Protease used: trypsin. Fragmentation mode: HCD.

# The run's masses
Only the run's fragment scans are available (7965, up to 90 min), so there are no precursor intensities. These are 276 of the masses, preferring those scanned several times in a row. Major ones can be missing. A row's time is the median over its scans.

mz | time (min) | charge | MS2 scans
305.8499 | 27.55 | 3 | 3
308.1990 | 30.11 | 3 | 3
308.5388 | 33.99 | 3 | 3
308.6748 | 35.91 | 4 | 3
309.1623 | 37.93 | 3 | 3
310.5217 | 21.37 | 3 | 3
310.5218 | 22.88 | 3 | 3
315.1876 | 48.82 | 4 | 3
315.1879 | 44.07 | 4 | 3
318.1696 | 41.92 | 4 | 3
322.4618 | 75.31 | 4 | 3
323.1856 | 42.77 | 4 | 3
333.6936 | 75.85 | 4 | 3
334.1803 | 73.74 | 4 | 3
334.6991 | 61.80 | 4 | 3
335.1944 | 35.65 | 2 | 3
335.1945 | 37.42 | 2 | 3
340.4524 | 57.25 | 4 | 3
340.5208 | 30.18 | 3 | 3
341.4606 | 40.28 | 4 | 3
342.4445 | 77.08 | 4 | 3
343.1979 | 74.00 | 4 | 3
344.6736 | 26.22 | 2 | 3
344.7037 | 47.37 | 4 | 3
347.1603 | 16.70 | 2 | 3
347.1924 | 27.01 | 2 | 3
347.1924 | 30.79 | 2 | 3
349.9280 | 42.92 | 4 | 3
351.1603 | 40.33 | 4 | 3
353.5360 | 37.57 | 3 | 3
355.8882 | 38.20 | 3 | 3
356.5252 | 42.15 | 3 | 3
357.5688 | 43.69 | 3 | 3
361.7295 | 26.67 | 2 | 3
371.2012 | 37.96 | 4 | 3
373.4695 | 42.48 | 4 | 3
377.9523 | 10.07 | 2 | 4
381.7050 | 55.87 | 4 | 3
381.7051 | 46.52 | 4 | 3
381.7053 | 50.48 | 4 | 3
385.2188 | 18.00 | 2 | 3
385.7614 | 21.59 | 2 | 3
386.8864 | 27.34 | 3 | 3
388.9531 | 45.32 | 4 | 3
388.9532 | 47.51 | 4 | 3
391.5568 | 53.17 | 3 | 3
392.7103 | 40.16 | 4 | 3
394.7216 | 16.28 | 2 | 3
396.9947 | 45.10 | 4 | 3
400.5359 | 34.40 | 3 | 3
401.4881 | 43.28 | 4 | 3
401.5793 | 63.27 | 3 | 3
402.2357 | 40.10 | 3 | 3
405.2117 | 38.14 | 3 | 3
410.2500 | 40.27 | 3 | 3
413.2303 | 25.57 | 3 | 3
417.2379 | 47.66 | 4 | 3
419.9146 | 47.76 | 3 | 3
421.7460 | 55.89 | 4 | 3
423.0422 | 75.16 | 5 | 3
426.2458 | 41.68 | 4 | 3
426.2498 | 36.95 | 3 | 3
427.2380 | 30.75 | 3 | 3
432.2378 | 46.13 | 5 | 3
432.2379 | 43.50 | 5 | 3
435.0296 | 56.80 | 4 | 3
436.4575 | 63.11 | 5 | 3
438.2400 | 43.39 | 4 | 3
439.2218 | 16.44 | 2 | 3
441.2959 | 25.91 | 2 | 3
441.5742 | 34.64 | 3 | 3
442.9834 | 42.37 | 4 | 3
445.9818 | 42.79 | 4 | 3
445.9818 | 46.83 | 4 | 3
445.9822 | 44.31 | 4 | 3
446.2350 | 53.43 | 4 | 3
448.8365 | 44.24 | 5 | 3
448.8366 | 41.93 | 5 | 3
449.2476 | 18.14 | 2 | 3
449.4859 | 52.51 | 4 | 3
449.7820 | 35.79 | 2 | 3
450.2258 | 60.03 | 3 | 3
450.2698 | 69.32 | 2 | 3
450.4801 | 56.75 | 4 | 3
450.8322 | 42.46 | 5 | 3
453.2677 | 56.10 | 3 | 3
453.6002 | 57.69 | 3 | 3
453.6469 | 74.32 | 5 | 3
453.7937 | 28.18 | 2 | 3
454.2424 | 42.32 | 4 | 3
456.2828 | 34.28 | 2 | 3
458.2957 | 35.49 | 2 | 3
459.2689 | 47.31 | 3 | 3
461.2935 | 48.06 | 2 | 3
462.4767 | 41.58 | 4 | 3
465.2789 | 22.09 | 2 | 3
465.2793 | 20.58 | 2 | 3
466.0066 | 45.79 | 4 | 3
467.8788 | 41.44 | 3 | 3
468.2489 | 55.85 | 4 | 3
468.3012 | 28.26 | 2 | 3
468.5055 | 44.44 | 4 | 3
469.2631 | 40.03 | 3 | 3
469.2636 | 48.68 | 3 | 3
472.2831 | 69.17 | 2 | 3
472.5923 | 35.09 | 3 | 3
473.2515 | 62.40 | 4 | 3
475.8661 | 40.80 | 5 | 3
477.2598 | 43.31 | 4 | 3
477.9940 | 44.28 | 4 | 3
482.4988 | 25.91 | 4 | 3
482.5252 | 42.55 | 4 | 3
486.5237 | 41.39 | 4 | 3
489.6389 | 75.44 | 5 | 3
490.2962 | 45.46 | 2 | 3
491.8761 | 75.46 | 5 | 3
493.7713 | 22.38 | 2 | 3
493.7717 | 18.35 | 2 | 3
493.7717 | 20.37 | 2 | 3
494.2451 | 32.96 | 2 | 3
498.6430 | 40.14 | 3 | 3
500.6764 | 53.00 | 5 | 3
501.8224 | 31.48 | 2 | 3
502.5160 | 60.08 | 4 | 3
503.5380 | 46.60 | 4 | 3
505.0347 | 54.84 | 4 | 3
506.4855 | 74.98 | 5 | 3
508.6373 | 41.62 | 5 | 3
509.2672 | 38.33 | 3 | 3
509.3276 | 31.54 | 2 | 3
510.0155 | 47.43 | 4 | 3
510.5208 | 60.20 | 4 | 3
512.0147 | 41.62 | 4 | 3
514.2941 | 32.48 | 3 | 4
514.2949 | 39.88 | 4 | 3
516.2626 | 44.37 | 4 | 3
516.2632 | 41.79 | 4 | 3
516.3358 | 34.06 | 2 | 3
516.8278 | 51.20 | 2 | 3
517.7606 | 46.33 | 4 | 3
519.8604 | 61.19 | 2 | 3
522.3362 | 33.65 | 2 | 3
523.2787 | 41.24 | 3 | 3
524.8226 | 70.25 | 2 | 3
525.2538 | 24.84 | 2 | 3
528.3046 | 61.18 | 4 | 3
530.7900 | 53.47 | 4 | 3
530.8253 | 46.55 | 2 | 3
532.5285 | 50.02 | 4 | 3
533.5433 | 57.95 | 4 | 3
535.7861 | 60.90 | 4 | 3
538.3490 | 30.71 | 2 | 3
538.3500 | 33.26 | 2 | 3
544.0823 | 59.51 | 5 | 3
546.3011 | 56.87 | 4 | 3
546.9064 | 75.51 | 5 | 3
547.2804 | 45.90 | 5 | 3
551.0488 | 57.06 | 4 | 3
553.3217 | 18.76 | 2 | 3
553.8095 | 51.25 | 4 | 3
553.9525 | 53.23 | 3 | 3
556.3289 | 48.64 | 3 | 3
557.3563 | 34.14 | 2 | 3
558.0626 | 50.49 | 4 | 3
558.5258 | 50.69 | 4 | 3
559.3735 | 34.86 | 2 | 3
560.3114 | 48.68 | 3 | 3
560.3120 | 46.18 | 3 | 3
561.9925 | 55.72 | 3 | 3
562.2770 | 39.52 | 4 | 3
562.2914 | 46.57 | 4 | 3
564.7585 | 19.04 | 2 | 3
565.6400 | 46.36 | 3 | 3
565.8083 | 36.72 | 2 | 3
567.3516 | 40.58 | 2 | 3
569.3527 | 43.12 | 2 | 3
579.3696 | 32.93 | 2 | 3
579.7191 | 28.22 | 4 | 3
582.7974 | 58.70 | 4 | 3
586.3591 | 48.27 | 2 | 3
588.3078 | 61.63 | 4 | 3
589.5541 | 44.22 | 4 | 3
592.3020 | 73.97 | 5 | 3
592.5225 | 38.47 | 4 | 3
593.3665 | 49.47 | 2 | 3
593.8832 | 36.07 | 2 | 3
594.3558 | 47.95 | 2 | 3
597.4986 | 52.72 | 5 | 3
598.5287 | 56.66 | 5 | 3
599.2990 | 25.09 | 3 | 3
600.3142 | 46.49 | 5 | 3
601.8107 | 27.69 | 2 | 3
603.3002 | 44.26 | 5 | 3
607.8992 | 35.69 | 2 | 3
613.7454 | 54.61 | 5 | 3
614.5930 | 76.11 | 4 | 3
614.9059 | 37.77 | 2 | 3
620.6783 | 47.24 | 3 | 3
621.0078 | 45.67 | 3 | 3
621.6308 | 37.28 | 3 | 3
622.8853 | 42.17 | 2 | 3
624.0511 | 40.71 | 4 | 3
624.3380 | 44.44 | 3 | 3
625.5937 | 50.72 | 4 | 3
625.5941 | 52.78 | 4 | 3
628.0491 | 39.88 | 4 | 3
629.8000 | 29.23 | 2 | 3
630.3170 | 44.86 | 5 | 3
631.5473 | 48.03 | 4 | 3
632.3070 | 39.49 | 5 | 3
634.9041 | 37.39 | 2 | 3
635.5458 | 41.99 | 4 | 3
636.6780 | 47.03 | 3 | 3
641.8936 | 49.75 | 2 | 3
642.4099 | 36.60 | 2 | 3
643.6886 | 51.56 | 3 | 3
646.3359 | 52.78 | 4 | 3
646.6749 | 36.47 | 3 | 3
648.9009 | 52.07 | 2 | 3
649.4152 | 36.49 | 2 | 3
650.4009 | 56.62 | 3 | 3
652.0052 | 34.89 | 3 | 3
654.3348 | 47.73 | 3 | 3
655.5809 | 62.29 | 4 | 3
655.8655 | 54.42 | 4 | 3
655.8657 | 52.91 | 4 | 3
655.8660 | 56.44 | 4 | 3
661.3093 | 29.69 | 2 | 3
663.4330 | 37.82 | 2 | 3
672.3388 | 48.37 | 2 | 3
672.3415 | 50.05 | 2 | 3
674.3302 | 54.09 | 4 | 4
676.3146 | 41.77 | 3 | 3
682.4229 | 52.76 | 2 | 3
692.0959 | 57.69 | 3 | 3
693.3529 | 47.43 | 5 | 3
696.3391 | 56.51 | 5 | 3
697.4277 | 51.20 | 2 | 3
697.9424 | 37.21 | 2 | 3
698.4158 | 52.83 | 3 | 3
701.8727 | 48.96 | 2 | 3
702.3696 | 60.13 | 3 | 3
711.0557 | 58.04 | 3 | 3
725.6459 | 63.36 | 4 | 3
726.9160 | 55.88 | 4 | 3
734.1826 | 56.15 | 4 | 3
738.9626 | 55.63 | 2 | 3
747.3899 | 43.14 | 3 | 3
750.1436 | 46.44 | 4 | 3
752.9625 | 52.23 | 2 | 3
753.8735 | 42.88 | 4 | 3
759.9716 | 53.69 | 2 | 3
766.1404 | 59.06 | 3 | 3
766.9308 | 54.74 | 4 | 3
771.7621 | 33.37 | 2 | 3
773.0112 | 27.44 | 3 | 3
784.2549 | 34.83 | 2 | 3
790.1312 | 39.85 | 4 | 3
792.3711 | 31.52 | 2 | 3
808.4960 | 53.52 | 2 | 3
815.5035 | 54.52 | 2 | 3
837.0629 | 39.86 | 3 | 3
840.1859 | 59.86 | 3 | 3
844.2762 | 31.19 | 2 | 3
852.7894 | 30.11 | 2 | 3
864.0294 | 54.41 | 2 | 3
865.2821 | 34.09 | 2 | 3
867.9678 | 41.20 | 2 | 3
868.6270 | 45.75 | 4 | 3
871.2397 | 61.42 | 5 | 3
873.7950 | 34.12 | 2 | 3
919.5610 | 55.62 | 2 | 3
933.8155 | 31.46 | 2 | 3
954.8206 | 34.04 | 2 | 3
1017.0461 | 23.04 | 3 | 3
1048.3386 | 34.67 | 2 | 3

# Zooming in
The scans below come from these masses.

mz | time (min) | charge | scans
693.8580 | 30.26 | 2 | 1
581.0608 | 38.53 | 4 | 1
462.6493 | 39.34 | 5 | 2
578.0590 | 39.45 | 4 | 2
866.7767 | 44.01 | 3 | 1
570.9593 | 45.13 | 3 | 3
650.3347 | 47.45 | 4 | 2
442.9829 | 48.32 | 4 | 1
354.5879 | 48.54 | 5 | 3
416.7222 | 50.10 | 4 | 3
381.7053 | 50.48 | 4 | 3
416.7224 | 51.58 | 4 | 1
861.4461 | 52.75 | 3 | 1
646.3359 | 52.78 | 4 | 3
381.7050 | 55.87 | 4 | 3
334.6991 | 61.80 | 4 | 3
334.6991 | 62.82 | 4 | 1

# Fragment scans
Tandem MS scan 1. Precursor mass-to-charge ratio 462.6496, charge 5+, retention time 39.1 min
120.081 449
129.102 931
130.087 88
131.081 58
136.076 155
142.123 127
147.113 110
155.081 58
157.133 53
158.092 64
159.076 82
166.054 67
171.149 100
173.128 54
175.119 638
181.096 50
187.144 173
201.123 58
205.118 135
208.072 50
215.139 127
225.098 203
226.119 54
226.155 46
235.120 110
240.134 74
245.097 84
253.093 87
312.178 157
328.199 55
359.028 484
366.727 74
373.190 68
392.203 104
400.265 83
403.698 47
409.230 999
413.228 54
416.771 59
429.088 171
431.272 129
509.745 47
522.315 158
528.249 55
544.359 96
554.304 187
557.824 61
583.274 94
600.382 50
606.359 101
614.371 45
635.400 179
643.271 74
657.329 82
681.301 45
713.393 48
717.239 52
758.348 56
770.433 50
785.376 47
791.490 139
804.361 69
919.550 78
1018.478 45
Best hit: ITGGNDKQGFPM[Oxidation]KQGVLLPHR 90%
Identified fragments: 120.081 -> imm F, 131.081 -> internal TG-CO, 158.092 -> y1-NH3, 159.076 -> internal TG, 175.119 -> y1, 187.144 -> a2, 205.118 -> y3++, 215.139 -> b2, 235.120 -> internal PH, 245.097 -> internal PM[Oxidation], 312.178 -> y2, 373.190 -> internal PM[Oxidation]K, 392.203 -> y3-NH3, 409.230 -> y3, 509.745 -> b10++, 522.315 -> y4, 635.400 -> y5, 791.490 -> y7, 919.550 -> y8

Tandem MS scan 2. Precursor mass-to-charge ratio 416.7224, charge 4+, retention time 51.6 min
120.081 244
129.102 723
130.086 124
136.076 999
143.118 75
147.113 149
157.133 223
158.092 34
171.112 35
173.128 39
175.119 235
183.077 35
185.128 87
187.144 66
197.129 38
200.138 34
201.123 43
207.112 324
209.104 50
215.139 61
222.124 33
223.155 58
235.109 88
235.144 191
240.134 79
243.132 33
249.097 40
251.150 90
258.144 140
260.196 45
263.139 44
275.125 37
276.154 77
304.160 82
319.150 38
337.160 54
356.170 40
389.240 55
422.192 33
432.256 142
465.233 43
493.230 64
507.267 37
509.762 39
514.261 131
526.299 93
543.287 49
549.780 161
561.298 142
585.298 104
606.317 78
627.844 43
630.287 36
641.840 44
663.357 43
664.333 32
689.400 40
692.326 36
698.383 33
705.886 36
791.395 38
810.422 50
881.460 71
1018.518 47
Best hit: IAYVAQHAFHHIEK 99%
Identified fragments: 120.081 -> imm F, 129.102 -> y1-H2O, 130.086 -> y1-NH3, 136.076 -> imm Y, 147.113 -> y1, 157.133 -> a2, 185.128 -> b2, 258.144 -> y2-H2O, 276.154 -> y2, 337.160 -> internal AQH, 356.170 -> internal HAF, 389.240 -> y3, 422.192 -> internal FHH, 493.230 -> internal HAFH, 509.762 -> y8++, 526.299 -> y4, 663.357 -> y5, 810.422 -> y6, 881.460 -> y7, 1018.518 -> y8

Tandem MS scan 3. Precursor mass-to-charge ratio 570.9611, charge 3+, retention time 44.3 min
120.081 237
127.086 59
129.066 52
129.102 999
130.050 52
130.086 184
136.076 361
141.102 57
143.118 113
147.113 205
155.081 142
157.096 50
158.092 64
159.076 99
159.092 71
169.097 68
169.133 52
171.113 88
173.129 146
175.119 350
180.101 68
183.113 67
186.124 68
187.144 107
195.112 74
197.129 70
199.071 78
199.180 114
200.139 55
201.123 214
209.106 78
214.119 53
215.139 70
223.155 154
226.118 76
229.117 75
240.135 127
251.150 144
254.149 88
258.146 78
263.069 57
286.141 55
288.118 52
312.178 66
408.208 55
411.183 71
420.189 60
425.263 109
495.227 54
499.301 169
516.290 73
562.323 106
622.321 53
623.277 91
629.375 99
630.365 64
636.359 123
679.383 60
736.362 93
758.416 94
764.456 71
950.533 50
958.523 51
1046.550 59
Best hit: DDIAHIANGELHIHR 80%
Identified fragments: 158.092 -> y1-NH3, 175.119 -> y1, 312.178 -> y2, 425.263 -> y3, 562.323 -> y4, 736.362 -> b7, 1046.550 -> y9
Likely also present: RNHSQESLELNVQR, 3+, precursor 570.63. Ions: 408.208 -> b3, 516.290 -> y4, 629.375 -> y5, 758.416 -> y6

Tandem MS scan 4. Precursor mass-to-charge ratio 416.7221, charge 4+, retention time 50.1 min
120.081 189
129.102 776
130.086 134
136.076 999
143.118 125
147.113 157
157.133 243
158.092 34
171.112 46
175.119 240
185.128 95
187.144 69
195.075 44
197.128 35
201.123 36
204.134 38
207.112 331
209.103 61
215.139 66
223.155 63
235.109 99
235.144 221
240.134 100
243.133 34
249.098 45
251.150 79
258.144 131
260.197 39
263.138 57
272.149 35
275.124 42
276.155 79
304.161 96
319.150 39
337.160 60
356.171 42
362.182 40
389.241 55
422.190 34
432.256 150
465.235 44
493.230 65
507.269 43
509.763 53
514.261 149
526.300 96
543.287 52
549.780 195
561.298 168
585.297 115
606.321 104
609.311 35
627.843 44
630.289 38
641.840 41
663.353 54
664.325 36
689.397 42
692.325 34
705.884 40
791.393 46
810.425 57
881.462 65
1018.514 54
The same precursor as scan 2. Shared peaks include that scan's y2, y3, y4, y5, y6, y7, y8 and y8++.
Best hit: IAYVAQHAFHHIEK 99%
Identified fragments: 120.081 -> imm F, 129.102 -> y1-H2O, 130.086 -> y1-NH3, 136.076 -> imm Y, 147.113 -> y1, 157.133 -> a2, 185.128 -> b2, 258.144 -> y2-H2O, 276.155 -> y2, 337.160 -> internal AQH, 356.171 -> internal HAF, 389.241 -> y3, 422.190 -> internal FHH, 493.230 -> internal HAFH, 509.763 -> y8++, 526.300 -> y4, 609.311 -> y10++, 663.353 -> y5, 810.425 -> y6, 881.462 -> y7, 1018.514 -> y8

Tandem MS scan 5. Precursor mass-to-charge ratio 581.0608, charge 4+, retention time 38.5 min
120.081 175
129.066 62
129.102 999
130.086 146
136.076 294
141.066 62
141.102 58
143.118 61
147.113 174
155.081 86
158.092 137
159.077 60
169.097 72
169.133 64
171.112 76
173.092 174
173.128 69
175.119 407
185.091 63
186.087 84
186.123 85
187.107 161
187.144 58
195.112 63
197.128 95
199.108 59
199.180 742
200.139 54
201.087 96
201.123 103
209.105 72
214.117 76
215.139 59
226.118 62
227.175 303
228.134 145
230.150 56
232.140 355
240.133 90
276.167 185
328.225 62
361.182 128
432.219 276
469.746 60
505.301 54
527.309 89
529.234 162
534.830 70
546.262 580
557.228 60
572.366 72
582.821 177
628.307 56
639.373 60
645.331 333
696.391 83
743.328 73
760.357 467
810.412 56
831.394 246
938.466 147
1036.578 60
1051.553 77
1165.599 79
Best hit: LITAKDHASVQLNVADVNAEGR 99%
Identified fragments: 141.066 -> internal AS-H2O, 143.118 -> internal VA-CO, 155.081 -> internal TA-H2O, 158.092 -> y1-NH3, 159.077 -> internal AS, 169.097 -> internal SV-H2O, 171.112 -> internal VA, 173.092 -> internal TA, 175.119 -> y1, 186.087 -> internal NA, 186.123 -> internal NV-CO, 187.107 -> internal SV, 187.144 -> internal IT-CO, 197.128 -> internal IT-H2O, 199.180 -> a2, 200.139 -> internal AK, 201.087 -> internal AE, 209.105 -> internal HA, 214.117 -> internal NV, 215.139 -> internal IT, 227.175 -> b2, 228.134 -> internal VQ, 232.140 -> y2, 328.225 -> b3, 361.182 -> y3, 432.219 -> y4, 529.234 -> y5-NH3, 546.262 -> y5, 582.821 -> b11++, 628.307 -> y6-NH3, 645.331 -> y6, 696.391 -> b13++, 743.328 -> y7-NH3, 760.357 -> y7, 831.394 -> y8, 1036.578 -> b10

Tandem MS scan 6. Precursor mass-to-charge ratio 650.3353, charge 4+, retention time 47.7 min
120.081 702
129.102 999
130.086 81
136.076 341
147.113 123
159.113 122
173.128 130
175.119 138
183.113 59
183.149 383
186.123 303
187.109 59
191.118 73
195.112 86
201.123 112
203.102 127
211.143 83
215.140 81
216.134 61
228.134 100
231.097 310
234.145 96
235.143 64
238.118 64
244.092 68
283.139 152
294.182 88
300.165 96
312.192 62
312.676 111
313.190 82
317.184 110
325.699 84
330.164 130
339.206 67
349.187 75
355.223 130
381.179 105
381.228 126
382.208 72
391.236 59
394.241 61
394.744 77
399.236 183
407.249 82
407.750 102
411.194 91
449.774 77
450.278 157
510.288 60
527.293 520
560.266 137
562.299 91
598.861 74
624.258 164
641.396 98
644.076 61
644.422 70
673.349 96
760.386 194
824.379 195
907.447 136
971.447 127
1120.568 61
Best hit: NGKVQPITEVYGKNVFSLNEM[Oxidation]SK 90%
Identified fragments: 120.081 -> imm F, 129.102 -> y1-H2O, 130.086 -> y1-NH3, 136.076 -> imm Y, 147.113 -> y1, 191.118 -> b4-H2O++, 216.134 -> y2-H2O, 234.145 -> y2, 283.139 -> b3-NH3, 294.182 -> internal PIT-H2O, 300.165 -> b3, 312.192 -> internal PIT, 312.676 -> b6++, 330.164 -> internal TEV, 349.187 -> internal YGK, 381.179 -> y3, 382.208 -> b4-NH3, 399.236 -> b4, 527.293 -> b5, 560.266 -> y5-CH4SO, 624.258 -> y5, 673.349 -> y6-CH4SO, 760.386 -> y7-CH4SO, 824.379 -> y7, 907.447 -> y8-CH4SO, 971.447 -> y8

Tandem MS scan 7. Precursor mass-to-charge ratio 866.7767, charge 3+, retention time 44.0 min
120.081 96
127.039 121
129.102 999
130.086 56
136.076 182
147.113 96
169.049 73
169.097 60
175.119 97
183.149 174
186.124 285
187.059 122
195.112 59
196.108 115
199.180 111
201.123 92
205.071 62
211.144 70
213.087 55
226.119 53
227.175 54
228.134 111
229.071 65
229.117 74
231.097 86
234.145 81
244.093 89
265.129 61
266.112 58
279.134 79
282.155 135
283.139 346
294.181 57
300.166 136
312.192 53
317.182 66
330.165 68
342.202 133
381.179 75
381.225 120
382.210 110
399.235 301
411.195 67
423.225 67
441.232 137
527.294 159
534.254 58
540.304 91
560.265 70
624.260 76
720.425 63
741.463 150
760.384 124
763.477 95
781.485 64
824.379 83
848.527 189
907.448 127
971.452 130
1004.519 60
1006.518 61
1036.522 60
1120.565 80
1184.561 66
Same neutral mass as scan 6, in a different charge state, but 4 min earlier. The peaks in common include scan 6's b4, b5, y1, y2, y3, y5, y7 and y8.
Best hit: NGKVQPITEVYGKNVFSLNEM[Oxidation]SK 90%
Identified fragments: 120.081 -> imm F, 129.102 -> y1-H2O, 130.086 -> y1-NH3, 136.076 -> imm Y, 147.113 -> y1, 234.145 -> y2, 282.155 -> b3-H2O, 283.139 -> b3-NH3, 294.181 -> internal PIT-H2O, 300.166 -> b3, 312.192 -> internal PIT, 317.182 -> y3-CH4SO, 330.165 -> internal TEV, 381.179 -> y3, 381.225 -> b4-H2O, 382.210 -> b4-NH3, 399.235 -> b4, 441.232 -> internal PITE, 527.294 -> b5, 540.304 -> internal PITEV, 560.265 -> y5-CH4SO, 624.260 -> y5, 760.384 -> y7-CH4SO, 824.379 -> y7, 907.448 -> y8-CH4SO, 971.452 -> y8, 1004.519 -> y18-CH4SO++, 1006.518 -> y9-CH4SO, 1036.522 -> y18++, 1120.565 -> y10-CH4SO, 1184.561 -> y10

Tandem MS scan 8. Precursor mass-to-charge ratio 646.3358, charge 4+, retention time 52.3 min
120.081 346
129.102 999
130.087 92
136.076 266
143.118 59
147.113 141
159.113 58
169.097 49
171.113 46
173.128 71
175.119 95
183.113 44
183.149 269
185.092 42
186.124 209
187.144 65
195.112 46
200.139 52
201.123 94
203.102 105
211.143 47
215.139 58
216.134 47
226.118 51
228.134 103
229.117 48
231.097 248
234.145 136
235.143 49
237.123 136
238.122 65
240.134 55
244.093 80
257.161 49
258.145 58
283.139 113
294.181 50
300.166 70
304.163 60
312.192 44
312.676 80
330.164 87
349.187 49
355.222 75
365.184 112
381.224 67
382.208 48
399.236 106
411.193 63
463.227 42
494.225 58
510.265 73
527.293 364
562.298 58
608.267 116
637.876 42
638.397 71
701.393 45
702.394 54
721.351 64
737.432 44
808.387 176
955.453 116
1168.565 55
Relative to scan 7, this peptide measures about 15.99 Da lighter. Shared peaks include scan 7's b3, b4, b5, y1 and y2. Shifted by that mass: scan 7's y3 to 365.184, y5 to 608.267, y7 to 808.387, y8 to 955.453, y10 to 1168.565.
Best hit: NGKVQPITEVYGKNVFSLNEMSK 99%
Identified fragments: 120.081 -> imm F, 129.102 -> y1-H2O, 130.087 -> y1-NH3, 136.076 -> imm Y, 147.113 -> y1, 173.128 -> internal SL-CO, 183.113 -> internal SL-H2O, 183.149 -> internal PI-CO, 186.124 -> internal GK, 187.144 -> internal IT-CO, 200.139 -> internal VQ-CO, 201.123 -> internal SL, 203.102 -> internal TE-CO, 211.143 -> internal PI, 215.139 -> internal IT, 216.134 -> y2-H2O, 226.118 -> internal QP, 228.134 -> internal VQ, 229.117 -> internal EV, 231.097 -> internal TE, 234.145 -> y2, 244.093 -> internal NE, 283.139 -> b3-NH3, 294.181 -> internal PIT-H2O, 300.166 -> b3, 304.163 -> b6-NH3++, 312.192 -> internal PIT, 312.676 -> b6++, 330.164 -> internal TEV, 349.187 -> internal YGK, 365.184 -> y3, 381.224 -> b4-H2O, 382.208 -> b4-NH3, 399.236 -> b4, 463.227 -> internal YGKN, 494.225 -> y4, 510.265 -> b5-NH3, 527.293 -> b5, 608.267 -> y5, 721.351 -> y6, 737.432 -> b7, 808.387 -> y7, 955.453 -> y8, 1168.565 -> y10

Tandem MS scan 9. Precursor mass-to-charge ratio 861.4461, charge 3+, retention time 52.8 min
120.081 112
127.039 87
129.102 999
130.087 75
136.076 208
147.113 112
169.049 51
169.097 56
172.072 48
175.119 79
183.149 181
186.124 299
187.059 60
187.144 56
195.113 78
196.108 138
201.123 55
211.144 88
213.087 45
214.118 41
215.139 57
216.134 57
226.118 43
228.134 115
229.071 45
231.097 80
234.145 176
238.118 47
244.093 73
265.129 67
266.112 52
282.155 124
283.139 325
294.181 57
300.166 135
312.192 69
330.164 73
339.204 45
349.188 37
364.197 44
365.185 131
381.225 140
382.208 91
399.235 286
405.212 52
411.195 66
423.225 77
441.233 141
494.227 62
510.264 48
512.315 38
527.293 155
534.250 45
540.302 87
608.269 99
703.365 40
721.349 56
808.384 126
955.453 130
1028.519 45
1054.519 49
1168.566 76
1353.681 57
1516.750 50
Same neutral mass as scan 8, at another charge and at about the same time. Shared peaks include scan 8's y2, y3, y4, y5, y6, y7, y8 and y10.
Best hit: NGKVQPITEVYGKNVFSLNEMSK 99%
Identified fragments: 120.081 -> imm F, 129.102 -> y1-H2O, 130.087 -> y1-NH3, 136.076 -> imm Y, 147.113 -> y1, 172.072 -> b2, 183.149 -> internal PI-CO, 186.124 -> internal GK, 187.144 -> internal IT-CO, 201.123 -> internal SL, 211.144 -> internal PI, 213.087 -> internal TE-H2O, 214.118 -> internal NV, 215.139 -> internal IT, 216.134 -> y2-H2O, 226.118 -> internal QP, 228.134 -> internal VQ, 231.097 -> internal TE, 234.145 -> y2, 244.093 -> internal NE, 282.155 -> b3-H2O, 283.139 -> b3-NH3, 294.181 -> internal PIT-H2O, 300.166 -> b3, 312.192 -> internal PIT, 330.164 -> internal TEV, 339.204 -> internal QPI, 349.188 -> internal YGK, 365.185 -> y3, 381.225 -> b4-H2O, 382.208 -> b4-NH3, 399.235 -> b4, 441.233 -> internal PITE, 494.227 -> y4, 510.264 -> b5-NH3, 527.293 -> b5, 540.302 -> internal PITEV, 608.269 -> y5, 703.365 -> internal PITEVY, 721.349 -> y6, 808.384 -> y7, 955.453 -> y8, 1028.519 -> y18++, 1054.519 -> y9, 1168.566 -> y10, 1353.681 -> y12, 1516.750 -> y13

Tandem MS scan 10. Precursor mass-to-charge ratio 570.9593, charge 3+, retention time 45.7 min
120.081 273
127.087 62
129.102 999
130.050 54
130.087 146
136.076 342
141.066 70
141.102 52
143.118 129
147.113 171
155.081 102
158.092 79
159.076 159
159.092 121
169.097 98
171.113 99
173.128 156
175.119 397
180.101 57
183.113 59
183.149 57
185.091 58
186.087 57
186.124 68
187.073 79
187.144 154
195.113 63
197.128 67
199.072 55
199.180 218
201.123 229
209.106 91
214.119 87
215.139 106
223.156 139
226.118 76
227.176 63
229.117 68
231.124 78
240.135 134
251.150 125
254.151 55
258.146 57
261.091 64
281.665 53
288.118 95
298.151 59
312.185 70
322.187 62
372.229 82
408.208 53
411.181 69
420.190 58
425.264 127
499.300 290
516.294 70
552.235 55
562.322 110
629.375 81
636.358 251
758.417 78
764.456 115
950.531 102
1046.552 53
Best hit: DDIAHIANGELHIHR 85%
Identified fragments: 158.092 -> y1-NH3, 175.119 -> y1, 281.665 -> y4++, 425.264 -> y3, 562.322 -> y4, 1046.552 -> y9

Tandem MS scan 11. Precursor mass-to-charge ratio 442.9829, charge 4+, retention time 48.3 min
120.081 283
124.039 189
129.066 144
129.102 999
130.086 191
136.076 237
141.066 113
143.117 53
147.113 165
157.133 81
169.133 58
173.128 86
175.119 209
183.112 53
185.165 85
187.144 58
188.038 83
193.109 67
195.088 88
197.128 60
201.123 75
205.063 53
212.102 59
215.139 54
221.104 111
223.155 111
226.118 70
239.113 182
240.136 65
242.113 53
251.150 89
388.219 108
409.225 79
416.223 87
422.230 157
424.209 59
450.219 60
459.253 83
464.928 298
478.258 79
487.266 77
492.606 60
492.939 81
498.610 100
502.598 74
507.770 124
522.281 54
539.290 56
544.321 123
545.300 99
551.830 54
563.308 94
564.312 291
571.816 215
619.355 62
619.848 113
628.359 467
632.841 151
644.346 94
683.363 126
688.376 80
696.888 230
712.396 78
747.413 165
Best hit: AGM[Oxidation]THIVRDLDRPGSK 99%
Identified fragments: 129.066 -> b2, 129.102 -> y1-H2O, 130.086 -> y1-NH3, 147.113 -> y1, 212.102 -> b3-CH4SO, 242.113 -> internal PGS, 388.219 -> y4, 464.928 -> y12+++, 498.610 -> y13+++, 522.281 -> y9++, 544.321 -> y5, 563.308 -> y10-NH3++, 571.816 -> y10++, 619.355 -> y11-H2O++, 619.848 -> y11-NH3++, 628.359 -> y11++, 688.376 -> y12-NH3++, 696.888 -> y12++, 747.413 -> y13++

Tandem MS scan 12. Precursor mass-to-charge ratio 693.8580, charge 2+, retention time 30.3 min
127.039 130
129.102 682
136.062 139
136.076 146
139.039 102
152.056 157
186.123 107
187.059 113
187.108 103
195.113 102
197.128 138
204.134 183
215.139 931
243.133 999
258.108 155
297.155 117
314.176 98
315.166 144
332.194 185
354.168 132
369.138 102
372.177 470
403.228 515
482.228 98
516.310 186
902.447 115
Best hit: LEELEQEIAQGK 99%
Identified fragments: 129.102 -> y1-H2O, 186.123 -> y2-H2O, 187.108 -> y2-NH3, 204.134 -> y2, 215.139 -> a2, 243.133 -> b2, 258.108 -> internal EQ, 314.176 -> y6-H2O++, 315.166 -> y3-NH3, 332.194 -> y3, 354.168 -> b3-H2O, 372.177 -> b3, 403.228 -> y4, 516.310 -> y5, 902.447 -> y8

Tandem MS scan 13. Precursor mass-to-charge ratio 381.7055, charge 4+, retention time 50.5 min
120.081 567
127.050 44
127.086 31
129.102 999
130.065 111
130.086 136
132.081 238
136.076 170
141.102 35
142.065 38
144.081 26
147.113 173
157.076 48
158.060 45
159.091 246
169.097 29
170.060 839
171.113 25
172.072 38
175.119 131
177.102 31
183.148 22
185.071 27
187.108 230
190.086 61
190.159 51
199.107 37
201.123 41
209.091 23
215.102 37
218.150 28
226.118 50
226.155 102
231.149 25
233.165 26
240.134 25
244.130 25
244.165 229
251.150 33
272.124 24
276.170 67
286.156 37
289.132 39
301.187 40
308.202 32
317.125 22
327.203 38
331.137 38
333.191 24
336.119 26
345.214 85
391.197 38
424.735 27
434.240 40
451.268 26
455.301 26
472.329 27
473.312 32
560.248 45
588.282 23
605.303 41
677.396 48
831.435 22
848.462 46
Best hit: WFKDVGNGFKTPK 99%
Identified fragments: 120.081 -> imm F, 129.102 -> y1-H2O, 130.086 -> y1-NH3, 147.113 -> y1, 159.091 -> imm W, 226.155 -> y2-H2O, 244.165 -> y2, 272.124 -> internal DVG, 327.203 -> y3-H2O, 333.191 -> internal GFK, 345.214 -> y3, 391.197 -> internal FKD, 424.735 -> y8++, 434.240 -> internal GFKT, 455.301 -> y4-H2O, 473.312 -> y4, 560.248 -> b4-NH3, 677.396 -> y6, 831.435 -> y8-NH3, 848.462 -> y8

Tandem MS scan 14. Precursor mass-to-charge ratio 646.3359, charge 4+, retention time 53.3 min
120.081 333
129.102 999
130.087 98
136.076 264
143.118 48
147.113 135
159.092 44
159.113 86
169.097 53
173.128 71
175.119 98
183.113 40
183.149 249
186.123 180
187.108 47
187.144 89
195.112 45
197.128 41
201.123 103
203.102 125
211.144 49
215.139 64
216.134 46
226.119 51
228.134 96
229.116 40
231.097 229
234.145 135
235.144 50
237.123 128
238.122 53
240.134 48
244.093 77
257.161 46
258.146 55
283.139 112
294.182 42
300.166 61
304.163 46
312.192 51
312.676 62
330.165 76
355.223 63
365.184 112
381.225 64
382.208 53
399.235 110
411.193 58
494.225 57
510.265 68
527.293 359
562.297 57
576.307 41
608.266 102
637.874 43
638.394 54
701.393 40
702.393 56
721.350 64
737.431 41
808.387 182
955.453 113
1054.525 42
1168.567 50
Same precursor as scan 8. Recurring here: that scan's y2, y3, y4, y5, y6, y7, y8 and y10.
Best hit: NGKVQPITEVYGKNVFSLNEMSK 99%
Identified fragments: 120.081 -> imm F, 129.102 -> y1-H2O, 130.087 -> y1-NH3, 136.076 -> imm Y, 147.113 -> y1, 173.128 -> internal SL-CO, 183.113 -> internal SL-H2O, 183.149 -> internal PI-CO, 186.123 -> internal GK, 187.144 -> internal IT-CO, 197.128 -> internal IT-H2O, 201.123 -> internal SL, 203.102 -> internal TE-CO, 211.144 -> internal PI, 215.139 -> internal IT, 216.134 -> y2-H2O, 226.119 -> internal QP, 228.134 -> internal VQ, 229.116 -> internal EV, 231.097 -> internal TE, 234.145 -> y2, 244.093 -> internal NE, 283.139 -> b3-NH3, 294.182 -> internal PIT-H2O, 300.166 -> b3, 304.163 -> b6-NH3++, 312.192 -> internal PIT, 312.676 -> b6++, 330.165 -> internal TEV, 365.184 -> y3, 381.225 -> b4-H2O, 382.208 -> b4-NH3, 399.235 -> b4, 494.225 -> y4, 510.265 -> b5-NH3, 527.293 -> b5, 608.266 -> y5, 721.350 -> y6, 737.431 -> b7, 808.387 -> y7, 955.453 -> y8, 1054.525 -> y9, 1168.567 -> y10

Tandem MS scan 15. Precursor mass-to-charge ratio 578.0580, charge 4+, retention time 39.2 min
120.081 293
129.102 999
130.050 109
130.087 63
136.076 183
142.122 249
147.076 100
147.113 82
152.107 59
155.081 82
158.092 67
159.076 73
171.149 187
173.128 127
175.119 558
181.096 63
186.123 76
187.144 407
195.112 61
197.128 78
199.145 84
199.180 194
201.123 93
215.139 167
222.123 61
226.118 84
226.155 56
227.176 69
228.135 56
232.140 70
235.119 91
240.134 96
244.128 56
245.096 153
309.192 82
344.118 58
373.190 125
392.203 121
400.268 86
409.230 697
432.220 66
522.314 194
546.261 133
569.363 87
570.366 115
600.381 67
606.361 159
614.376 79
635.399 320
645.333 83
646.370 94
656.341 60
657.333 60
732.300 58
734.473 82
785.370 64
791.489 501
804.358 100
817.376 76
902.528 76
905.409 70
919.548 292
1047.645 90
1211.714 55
Same neutral mass as scan 1, at another charge and at about the same time. Shared peaks include scan 1's b2, y1, y3, y4, y5, y7 and y8.
Best hit: ITGGNDKQGFPM[Oxidation]KQGVLLPHR 99%
Identified fragments: 120.081 -> imm F, 158.092 -> y1-NH3, 159.076 -> internal TG, 175.119 -> y1, 187.144 -> a2, 197.128 -> b2-H2O, 199.180 -> internal LL-CO, 215.139 -> b2, 227.176 -> internal LL, 235.119 -> internal PH, 244.128 -> internal DK, 245.096 -> internal PM[Oxidation], 344.118 -> internal GGND, 373.190 -> internal PM[Oxidation]K, 392.203 -> y3-NH3, 409.230 -> y3, 522.314 -> y4, 635.399 -> y5, 646.370 -> y11++, 734.473 -> y6, 791.489 -> y7, 902.528 -> y8-NH3, 919.548 -> y8, 1047.645 -> y9

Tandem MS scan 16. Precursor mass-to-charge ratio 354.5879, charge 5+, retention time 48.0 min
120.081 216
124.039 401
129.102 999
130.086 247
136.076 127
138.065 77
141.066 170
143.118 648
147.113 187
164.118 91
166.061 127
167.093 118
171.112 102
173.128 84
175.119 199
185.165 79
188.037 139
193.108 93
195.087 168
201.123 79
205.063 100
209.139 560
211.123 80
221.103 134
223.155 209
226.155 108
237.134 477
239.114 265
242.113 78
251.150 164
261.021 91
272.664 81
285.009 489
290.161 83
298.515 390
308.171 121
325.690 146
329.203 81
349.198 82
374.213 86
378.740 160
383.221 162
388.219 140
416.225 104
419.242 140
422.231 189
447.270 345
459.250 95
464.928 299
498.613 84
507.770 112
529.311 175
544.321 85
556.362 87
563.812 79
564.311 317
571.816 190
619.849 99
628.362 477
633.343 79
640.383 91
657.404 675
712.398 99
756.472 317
Same neutral mass as scan 11, in a different charge state and at about the same time. Shared peaks include that scan's y1, y4, y5, y10++, y11++, y12+++ and y13+++.
Best hit: AGM[Oxidation]THIVRDLDRPGSK 85%
Identified fragments: 129.102 -> y1-H2O, 130.086 -> y1-NH3, 147.113 -> y1, 272.664 -> y5++, 388.219 -> y4, 419.242 -> y11+++, 464.928 -> y12+++, 498.613 -> y13+++, 544.321 -> y5, 571.816 -> y10++, 619.849 -> y11-NH3++, 628.362 -> y11++

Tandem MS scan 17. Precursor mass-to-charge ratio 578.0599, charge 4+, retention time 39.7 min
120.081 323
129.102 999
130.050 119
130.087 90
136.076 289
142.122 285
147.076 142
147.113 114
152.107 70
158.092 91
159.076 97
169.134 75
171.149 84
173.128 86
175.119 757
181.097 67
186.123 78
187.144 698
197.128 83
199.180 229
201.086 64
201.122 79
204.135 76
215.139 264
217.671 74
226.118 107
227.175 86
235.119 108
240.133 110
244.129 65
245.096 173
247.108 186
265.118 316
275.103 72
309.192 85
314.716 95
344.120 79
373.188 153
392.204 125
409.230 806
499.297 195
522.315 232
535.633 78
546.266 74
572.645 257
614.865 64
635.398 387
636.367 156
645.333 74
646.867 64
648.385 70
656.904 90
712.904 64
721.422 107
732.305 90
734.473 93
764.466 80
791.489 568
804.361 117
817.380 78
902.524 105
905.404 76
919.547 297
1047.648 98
The same neutral mass as scan 1, in a different charge state. The peaks in common include that scan's b2, y1, y3, y4, y5, y7 and y8.
Best hit: ITGGNDKQGFPM[Oxidation]KQGVLLPHR 90%
Identified fragments: 120.081 -> imm F, 158.092 -> y1-NH3, 159.076 -> internal TG, 175.119 -> y1, 187.144 -> a2, 197.128 -> b2-H2O, 199.180 -> internal LL-CO, 215.139 -> b2, 227.175 -> internal LL, 235.119 -> internal PH, 244.129 -> internal DK, 245.096 -> internal PM[Oxidation], 344.120 -> internal GGND, 373.188 -> internal PM[Oxidation]K, 392.204 -> y3-NH3, 409.230 -> y3, 522.315 -> y4, 635.398 -> y5, 734.473 -> y6, 791.489 -> y7, 902.524 -> y8-NH3, 919.547 -> y8, 1047.648 -> y9

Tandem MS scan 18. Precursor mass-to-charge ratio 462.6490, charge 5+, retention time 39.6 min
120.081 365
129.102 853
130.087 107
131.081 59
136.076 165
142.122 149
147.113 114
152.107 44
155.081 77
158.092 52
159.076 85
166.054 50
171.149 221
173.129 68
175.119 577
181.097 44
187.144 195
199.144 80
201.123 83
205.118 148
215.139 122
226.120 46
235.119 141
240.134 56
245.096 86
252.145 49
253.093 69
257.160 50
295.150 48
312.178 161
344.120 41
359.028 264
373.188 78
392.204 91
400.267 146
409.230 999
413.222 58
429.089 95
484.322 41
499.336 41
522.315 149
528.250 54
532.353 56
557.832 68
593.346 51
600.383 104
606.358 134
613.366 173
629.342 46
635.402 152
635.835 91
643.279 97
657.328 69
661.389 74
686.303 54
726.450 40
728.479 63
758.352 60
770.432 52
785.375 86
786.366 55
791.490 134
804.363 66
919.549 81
The same neutral mass as scan 17, in a different charge state and at about the same time. The peaks in common include scan 17's b2, y1, y3, y4, y5, y7 and y8.
Best hit: ITGGNDKQGFPM[Oxidation]KQGVLLPHR 90%
Identified fragments: 120.081 -> imm F, 158.092 -> y1-NH3, 175.119 -> y1, 187.144 -> a2, 205.118 -> y3++, 215.139 -> b2, 295.150 -> y2-NH3, 312.178 -> y2, 344.120 -> internal GGND, 373.188 -> internal PM[Oxidation]K, 392.204 -> y3-NH3, 409.230 -> y3, 522.315 -> y4, 635.402 -> y5, 791.490 -> y7, 919.549 -> y8

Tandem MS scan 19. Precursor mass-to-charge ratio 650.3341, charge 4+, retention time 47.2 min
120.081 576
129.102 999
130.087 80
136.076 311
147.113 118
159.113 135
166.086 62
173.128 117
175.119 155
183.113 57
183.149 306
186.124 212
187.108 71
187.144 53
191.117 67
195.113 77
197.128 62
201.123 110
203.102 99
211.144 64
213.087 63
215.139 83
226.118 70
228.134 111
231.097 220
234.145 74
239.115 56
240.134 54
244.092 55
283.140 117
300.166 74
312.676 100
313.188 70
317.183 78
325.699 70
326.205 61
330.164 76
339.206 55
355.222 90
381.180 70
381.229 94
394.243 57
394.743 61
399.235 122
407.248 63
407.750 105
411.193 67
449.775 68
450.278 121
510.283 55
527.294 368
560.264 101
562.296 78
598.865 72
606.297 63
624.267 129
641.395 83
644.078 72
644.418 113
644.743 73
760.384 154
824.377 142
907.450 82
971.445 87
Same neutral mass as scan 7, in a different charge state, but 3 min later. Recurring here: that scan's b4, b5, y1, y2, y3, y5, y7 and y8.
Best hit: NGKVQPITEVYGKNVFSLNEM[Oxidation]SK 99%
Identified fragments: 120.081 -> imm F, 129.102 -> y1-H2O, 130.087 -> y1-NH3, 136.076 -> imm Y, 147.113 -> y1, 191.117 -> b4-H2O++, 234.145 -> y2, 283.140 -> b3-NH3, 300.166 -> b3, 312.676 -> b6++, 317.183 -> y3-CH4SO, 330.164 -> internal TEV, 381.180 -> y3, 381.229 -> b4-H2O, 399.235 -> b4, 527.294 -> b5, 560.264 -> y5-CH4SO, 624.267 -> y5, 760.384 -> y7-CH4SO, 824.377 -> y7, 907.450 -> y8-CH4SO, 971.445 -> y8

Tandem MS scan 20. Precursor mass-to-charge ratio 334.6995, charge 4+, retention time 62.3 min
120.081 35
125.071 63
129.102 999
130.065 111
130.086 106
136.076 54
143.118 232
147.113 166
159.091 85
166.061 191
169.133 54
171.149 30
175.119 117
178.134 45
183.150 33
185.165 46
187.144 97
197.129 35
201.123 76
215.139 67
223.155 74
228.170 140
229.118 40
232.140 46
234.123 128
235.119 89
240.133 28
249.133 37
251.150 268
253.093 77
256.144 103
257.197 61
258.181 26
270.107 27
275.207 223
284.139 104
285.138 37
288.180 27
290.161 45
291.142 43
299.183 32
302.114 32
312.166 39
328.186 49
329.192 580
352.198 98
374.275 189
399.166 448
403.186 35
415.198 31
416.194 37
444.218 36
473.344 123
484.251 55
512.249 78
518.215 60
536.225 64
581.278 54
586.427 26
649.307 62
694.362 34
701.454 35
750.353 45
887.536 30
Best hit: TIHPWDIVVKK 99%
Identified fragments: 129.102 -> y1-H2O, 130.086 -> y1-NH3, 147.113 -> y1, 159.091 -> imm W, 187.144 -> a2, 197.129 -> b2-H2O, 215.139 -> b2, 257.197 -> y2-H2O, 258.181 -> y2-NH3, 275.207 -> y2, 328.186 -> internal DIV, 352.198 -> b3, 374.275 -> y3, 399.166 -> internal PWD, 415.198 -> internal WDI, 473.344 -> y4, 512.249 -> internal PWDI, 536.225 -> internal HPWD, 586.427 -> y5, 701.454 -> y6, 750.353 -> b6, 887.536 -> y7

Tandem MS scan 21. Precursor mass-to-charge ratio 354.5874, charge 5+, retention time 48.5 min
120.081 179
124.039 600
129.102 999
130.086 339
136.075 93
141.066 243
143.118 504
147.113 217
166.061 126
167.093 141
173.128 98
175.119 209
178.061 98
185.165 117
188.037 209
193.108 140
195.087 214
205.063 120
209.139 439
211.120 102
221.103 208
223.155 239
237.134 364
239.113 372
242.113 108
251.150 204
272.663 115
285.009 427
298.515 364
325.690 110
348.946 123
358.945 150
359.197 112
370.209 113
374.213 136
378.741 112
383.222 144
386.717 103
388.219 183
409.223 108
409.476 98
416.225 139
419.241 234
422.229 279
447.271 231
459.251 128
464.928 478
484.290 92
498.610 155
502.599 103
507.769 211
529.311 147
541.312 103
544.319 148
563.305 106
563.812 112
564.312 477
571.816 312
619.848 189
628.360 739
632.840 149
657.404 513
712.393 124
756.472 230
The same neutral mass as scan 11, at another charge and at about the same time. Shared peaks include scan 11's y1, y4, y5, y10++, y11++, y12+++ and y13+++.
Best hit: AGM[Oxidation]THIVRDLDRPGSK 98%
Identified fragments: 129.102 -> y1-H2O, 130.086 -> y1-NH3, 147.113 -> y1, 242.113 -> internal PGS, 272.663 -> y5++, 370.209 -> y4-H2O, 386.717 -> y7++, 388.219 -> y4, 419.241 -> y11+++, 464.928 -> y12+++, 484.290 -> internal IVRD, 498.610 -> y13+++, 544.319 -> y5, 563.305 -> y10-NH3++, 571.816 -> y10++, 619.848 -> y11-NH3++, 628.360 -> y11++

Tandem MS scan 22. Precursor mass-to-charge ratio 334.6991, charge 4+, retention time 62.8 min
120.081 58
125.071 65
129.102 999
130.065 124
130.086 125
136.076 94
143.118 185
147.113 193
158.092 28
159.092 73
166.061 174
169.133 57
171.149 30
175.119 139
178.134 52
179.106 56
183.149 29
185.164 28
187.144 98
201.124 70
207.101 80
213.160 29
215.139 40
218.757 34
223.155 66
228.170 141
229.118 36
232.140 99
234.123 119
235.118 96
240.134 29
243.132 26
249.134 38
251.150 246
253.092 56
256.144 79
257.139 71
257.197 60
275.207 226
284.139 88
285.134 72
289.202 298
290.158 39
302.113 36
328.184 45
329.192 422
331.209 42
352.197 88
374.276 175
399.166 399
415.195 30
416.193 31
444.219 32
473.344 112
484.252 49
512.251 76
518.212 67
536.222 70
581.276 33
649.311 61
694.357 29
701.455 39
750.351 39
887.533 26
The same precursor as scan 20. Shared peaks include that scan's b3, b6, y1, y2, y3, y4, y6 and y7.
Best hit: TIHPWDIVVKK 99%
Identified fragments: 129.102 -> y1-H2O, 130.086 -> y1-NH3, 147.113 -> y1, 159.092 -> imm W, 187.144 -> a2, 215.139 -> b2, 257.197 -> y2-H2O, 275.207 -> y2, 352.197 -> b3, 374.276 -> y3, 473.344 -> y4, 701.455 -> y6, 750.351 -> b6, 887.533 -> y7

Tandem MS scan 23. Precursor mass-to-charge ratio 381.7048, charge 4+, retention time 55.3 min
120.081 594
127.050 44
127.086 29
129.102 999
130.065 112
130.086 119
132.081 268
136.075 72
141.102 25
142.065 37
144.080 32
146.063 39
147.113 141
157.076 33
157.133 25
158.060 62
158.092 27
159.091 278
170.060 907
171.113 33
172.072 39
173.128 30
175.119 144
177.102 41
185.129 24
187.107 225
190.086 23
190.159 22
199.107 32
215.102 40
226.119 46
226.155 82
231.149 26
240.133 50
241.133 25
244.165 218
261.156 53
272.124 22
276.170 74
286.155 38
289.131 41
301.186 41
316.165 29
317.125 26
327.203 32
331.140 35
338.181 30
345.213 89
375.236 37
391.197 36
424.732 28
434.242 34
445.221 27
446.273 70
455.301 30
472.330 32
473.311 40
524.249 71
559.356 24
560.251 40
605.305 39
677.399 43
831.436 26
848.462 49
Same precursor as scan 13, but 5 min later. Recurring here: that scan's y1, y2, y3, y4, y6, y8 and y8++.
Best hit: WFKDVGNGFKTPK 99%
Identified fragments: 120.081 -> imm F, 129.102 -> y1-H2O, 130.086 -> y1-NH3, 147.113 -> y1, 159.091 -> imm W, 226.155 -> y2-H2O, 244.165 -> y2, 272.124 -> internal DVG, 327.203 -> y3-H2O, 345.213 -> y3, 391.197 -> internal FKD, 424.732 -> y8++, 434.242 -> internal GFKT, 445.221 -> b3-NH3, 455.301 -> y4-H2O, 473.311 -> y4, 560.251 -> b4-NH3, 677.399 -> y6, 831.436 -> y8-NH3, 848.462 -> y8

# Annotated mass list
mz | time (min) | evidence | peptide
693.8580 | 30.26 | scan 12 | LEELEQEIAQGK
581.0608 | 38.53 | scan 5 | LITAKDHASVQLNVADVNAEGR
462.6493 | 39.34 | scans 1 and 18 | ITGGNDKQGFPM[Oxidation]KQGVLLPHR
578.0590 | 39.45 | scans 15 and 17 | ITGGNDKQGFPM[Oxidation]KQGVLLPHR
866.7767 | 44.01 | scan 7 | NGKVQPITEVYGKNVFSLNEM[Oxidation]SK
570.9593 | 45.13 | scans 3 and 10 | DDIAHIANGELHIHR
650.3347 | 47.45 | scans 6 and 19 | NGKVQPITEVYGKNVFSLNEM[Oxidation]SK
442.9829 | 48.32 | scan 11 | AGM[Oxidation]THIVRDLDRPGSK
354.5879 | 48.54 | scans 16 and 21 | AGM[Oxidation]THIVRDLDRPGSK
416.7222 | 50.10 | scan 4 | IAYVAQHAFHHIEK
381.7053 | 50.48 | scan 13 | WFKDVGNGFKTPK
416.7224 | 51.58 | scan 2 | IAYVAQHAFHHIEK
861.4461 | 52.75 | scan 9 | NGKVQPITEVYGKNVFSLNEMSK
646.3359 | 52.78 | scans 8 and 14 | NGKVQPITEVYGKNVFSLNEMSK
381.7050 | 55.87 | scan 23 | WFKDVGNGFKTPK
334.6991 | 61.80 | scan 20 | TIHPWDIVVKK
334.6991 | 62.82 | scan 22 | TIHPWDIVVKK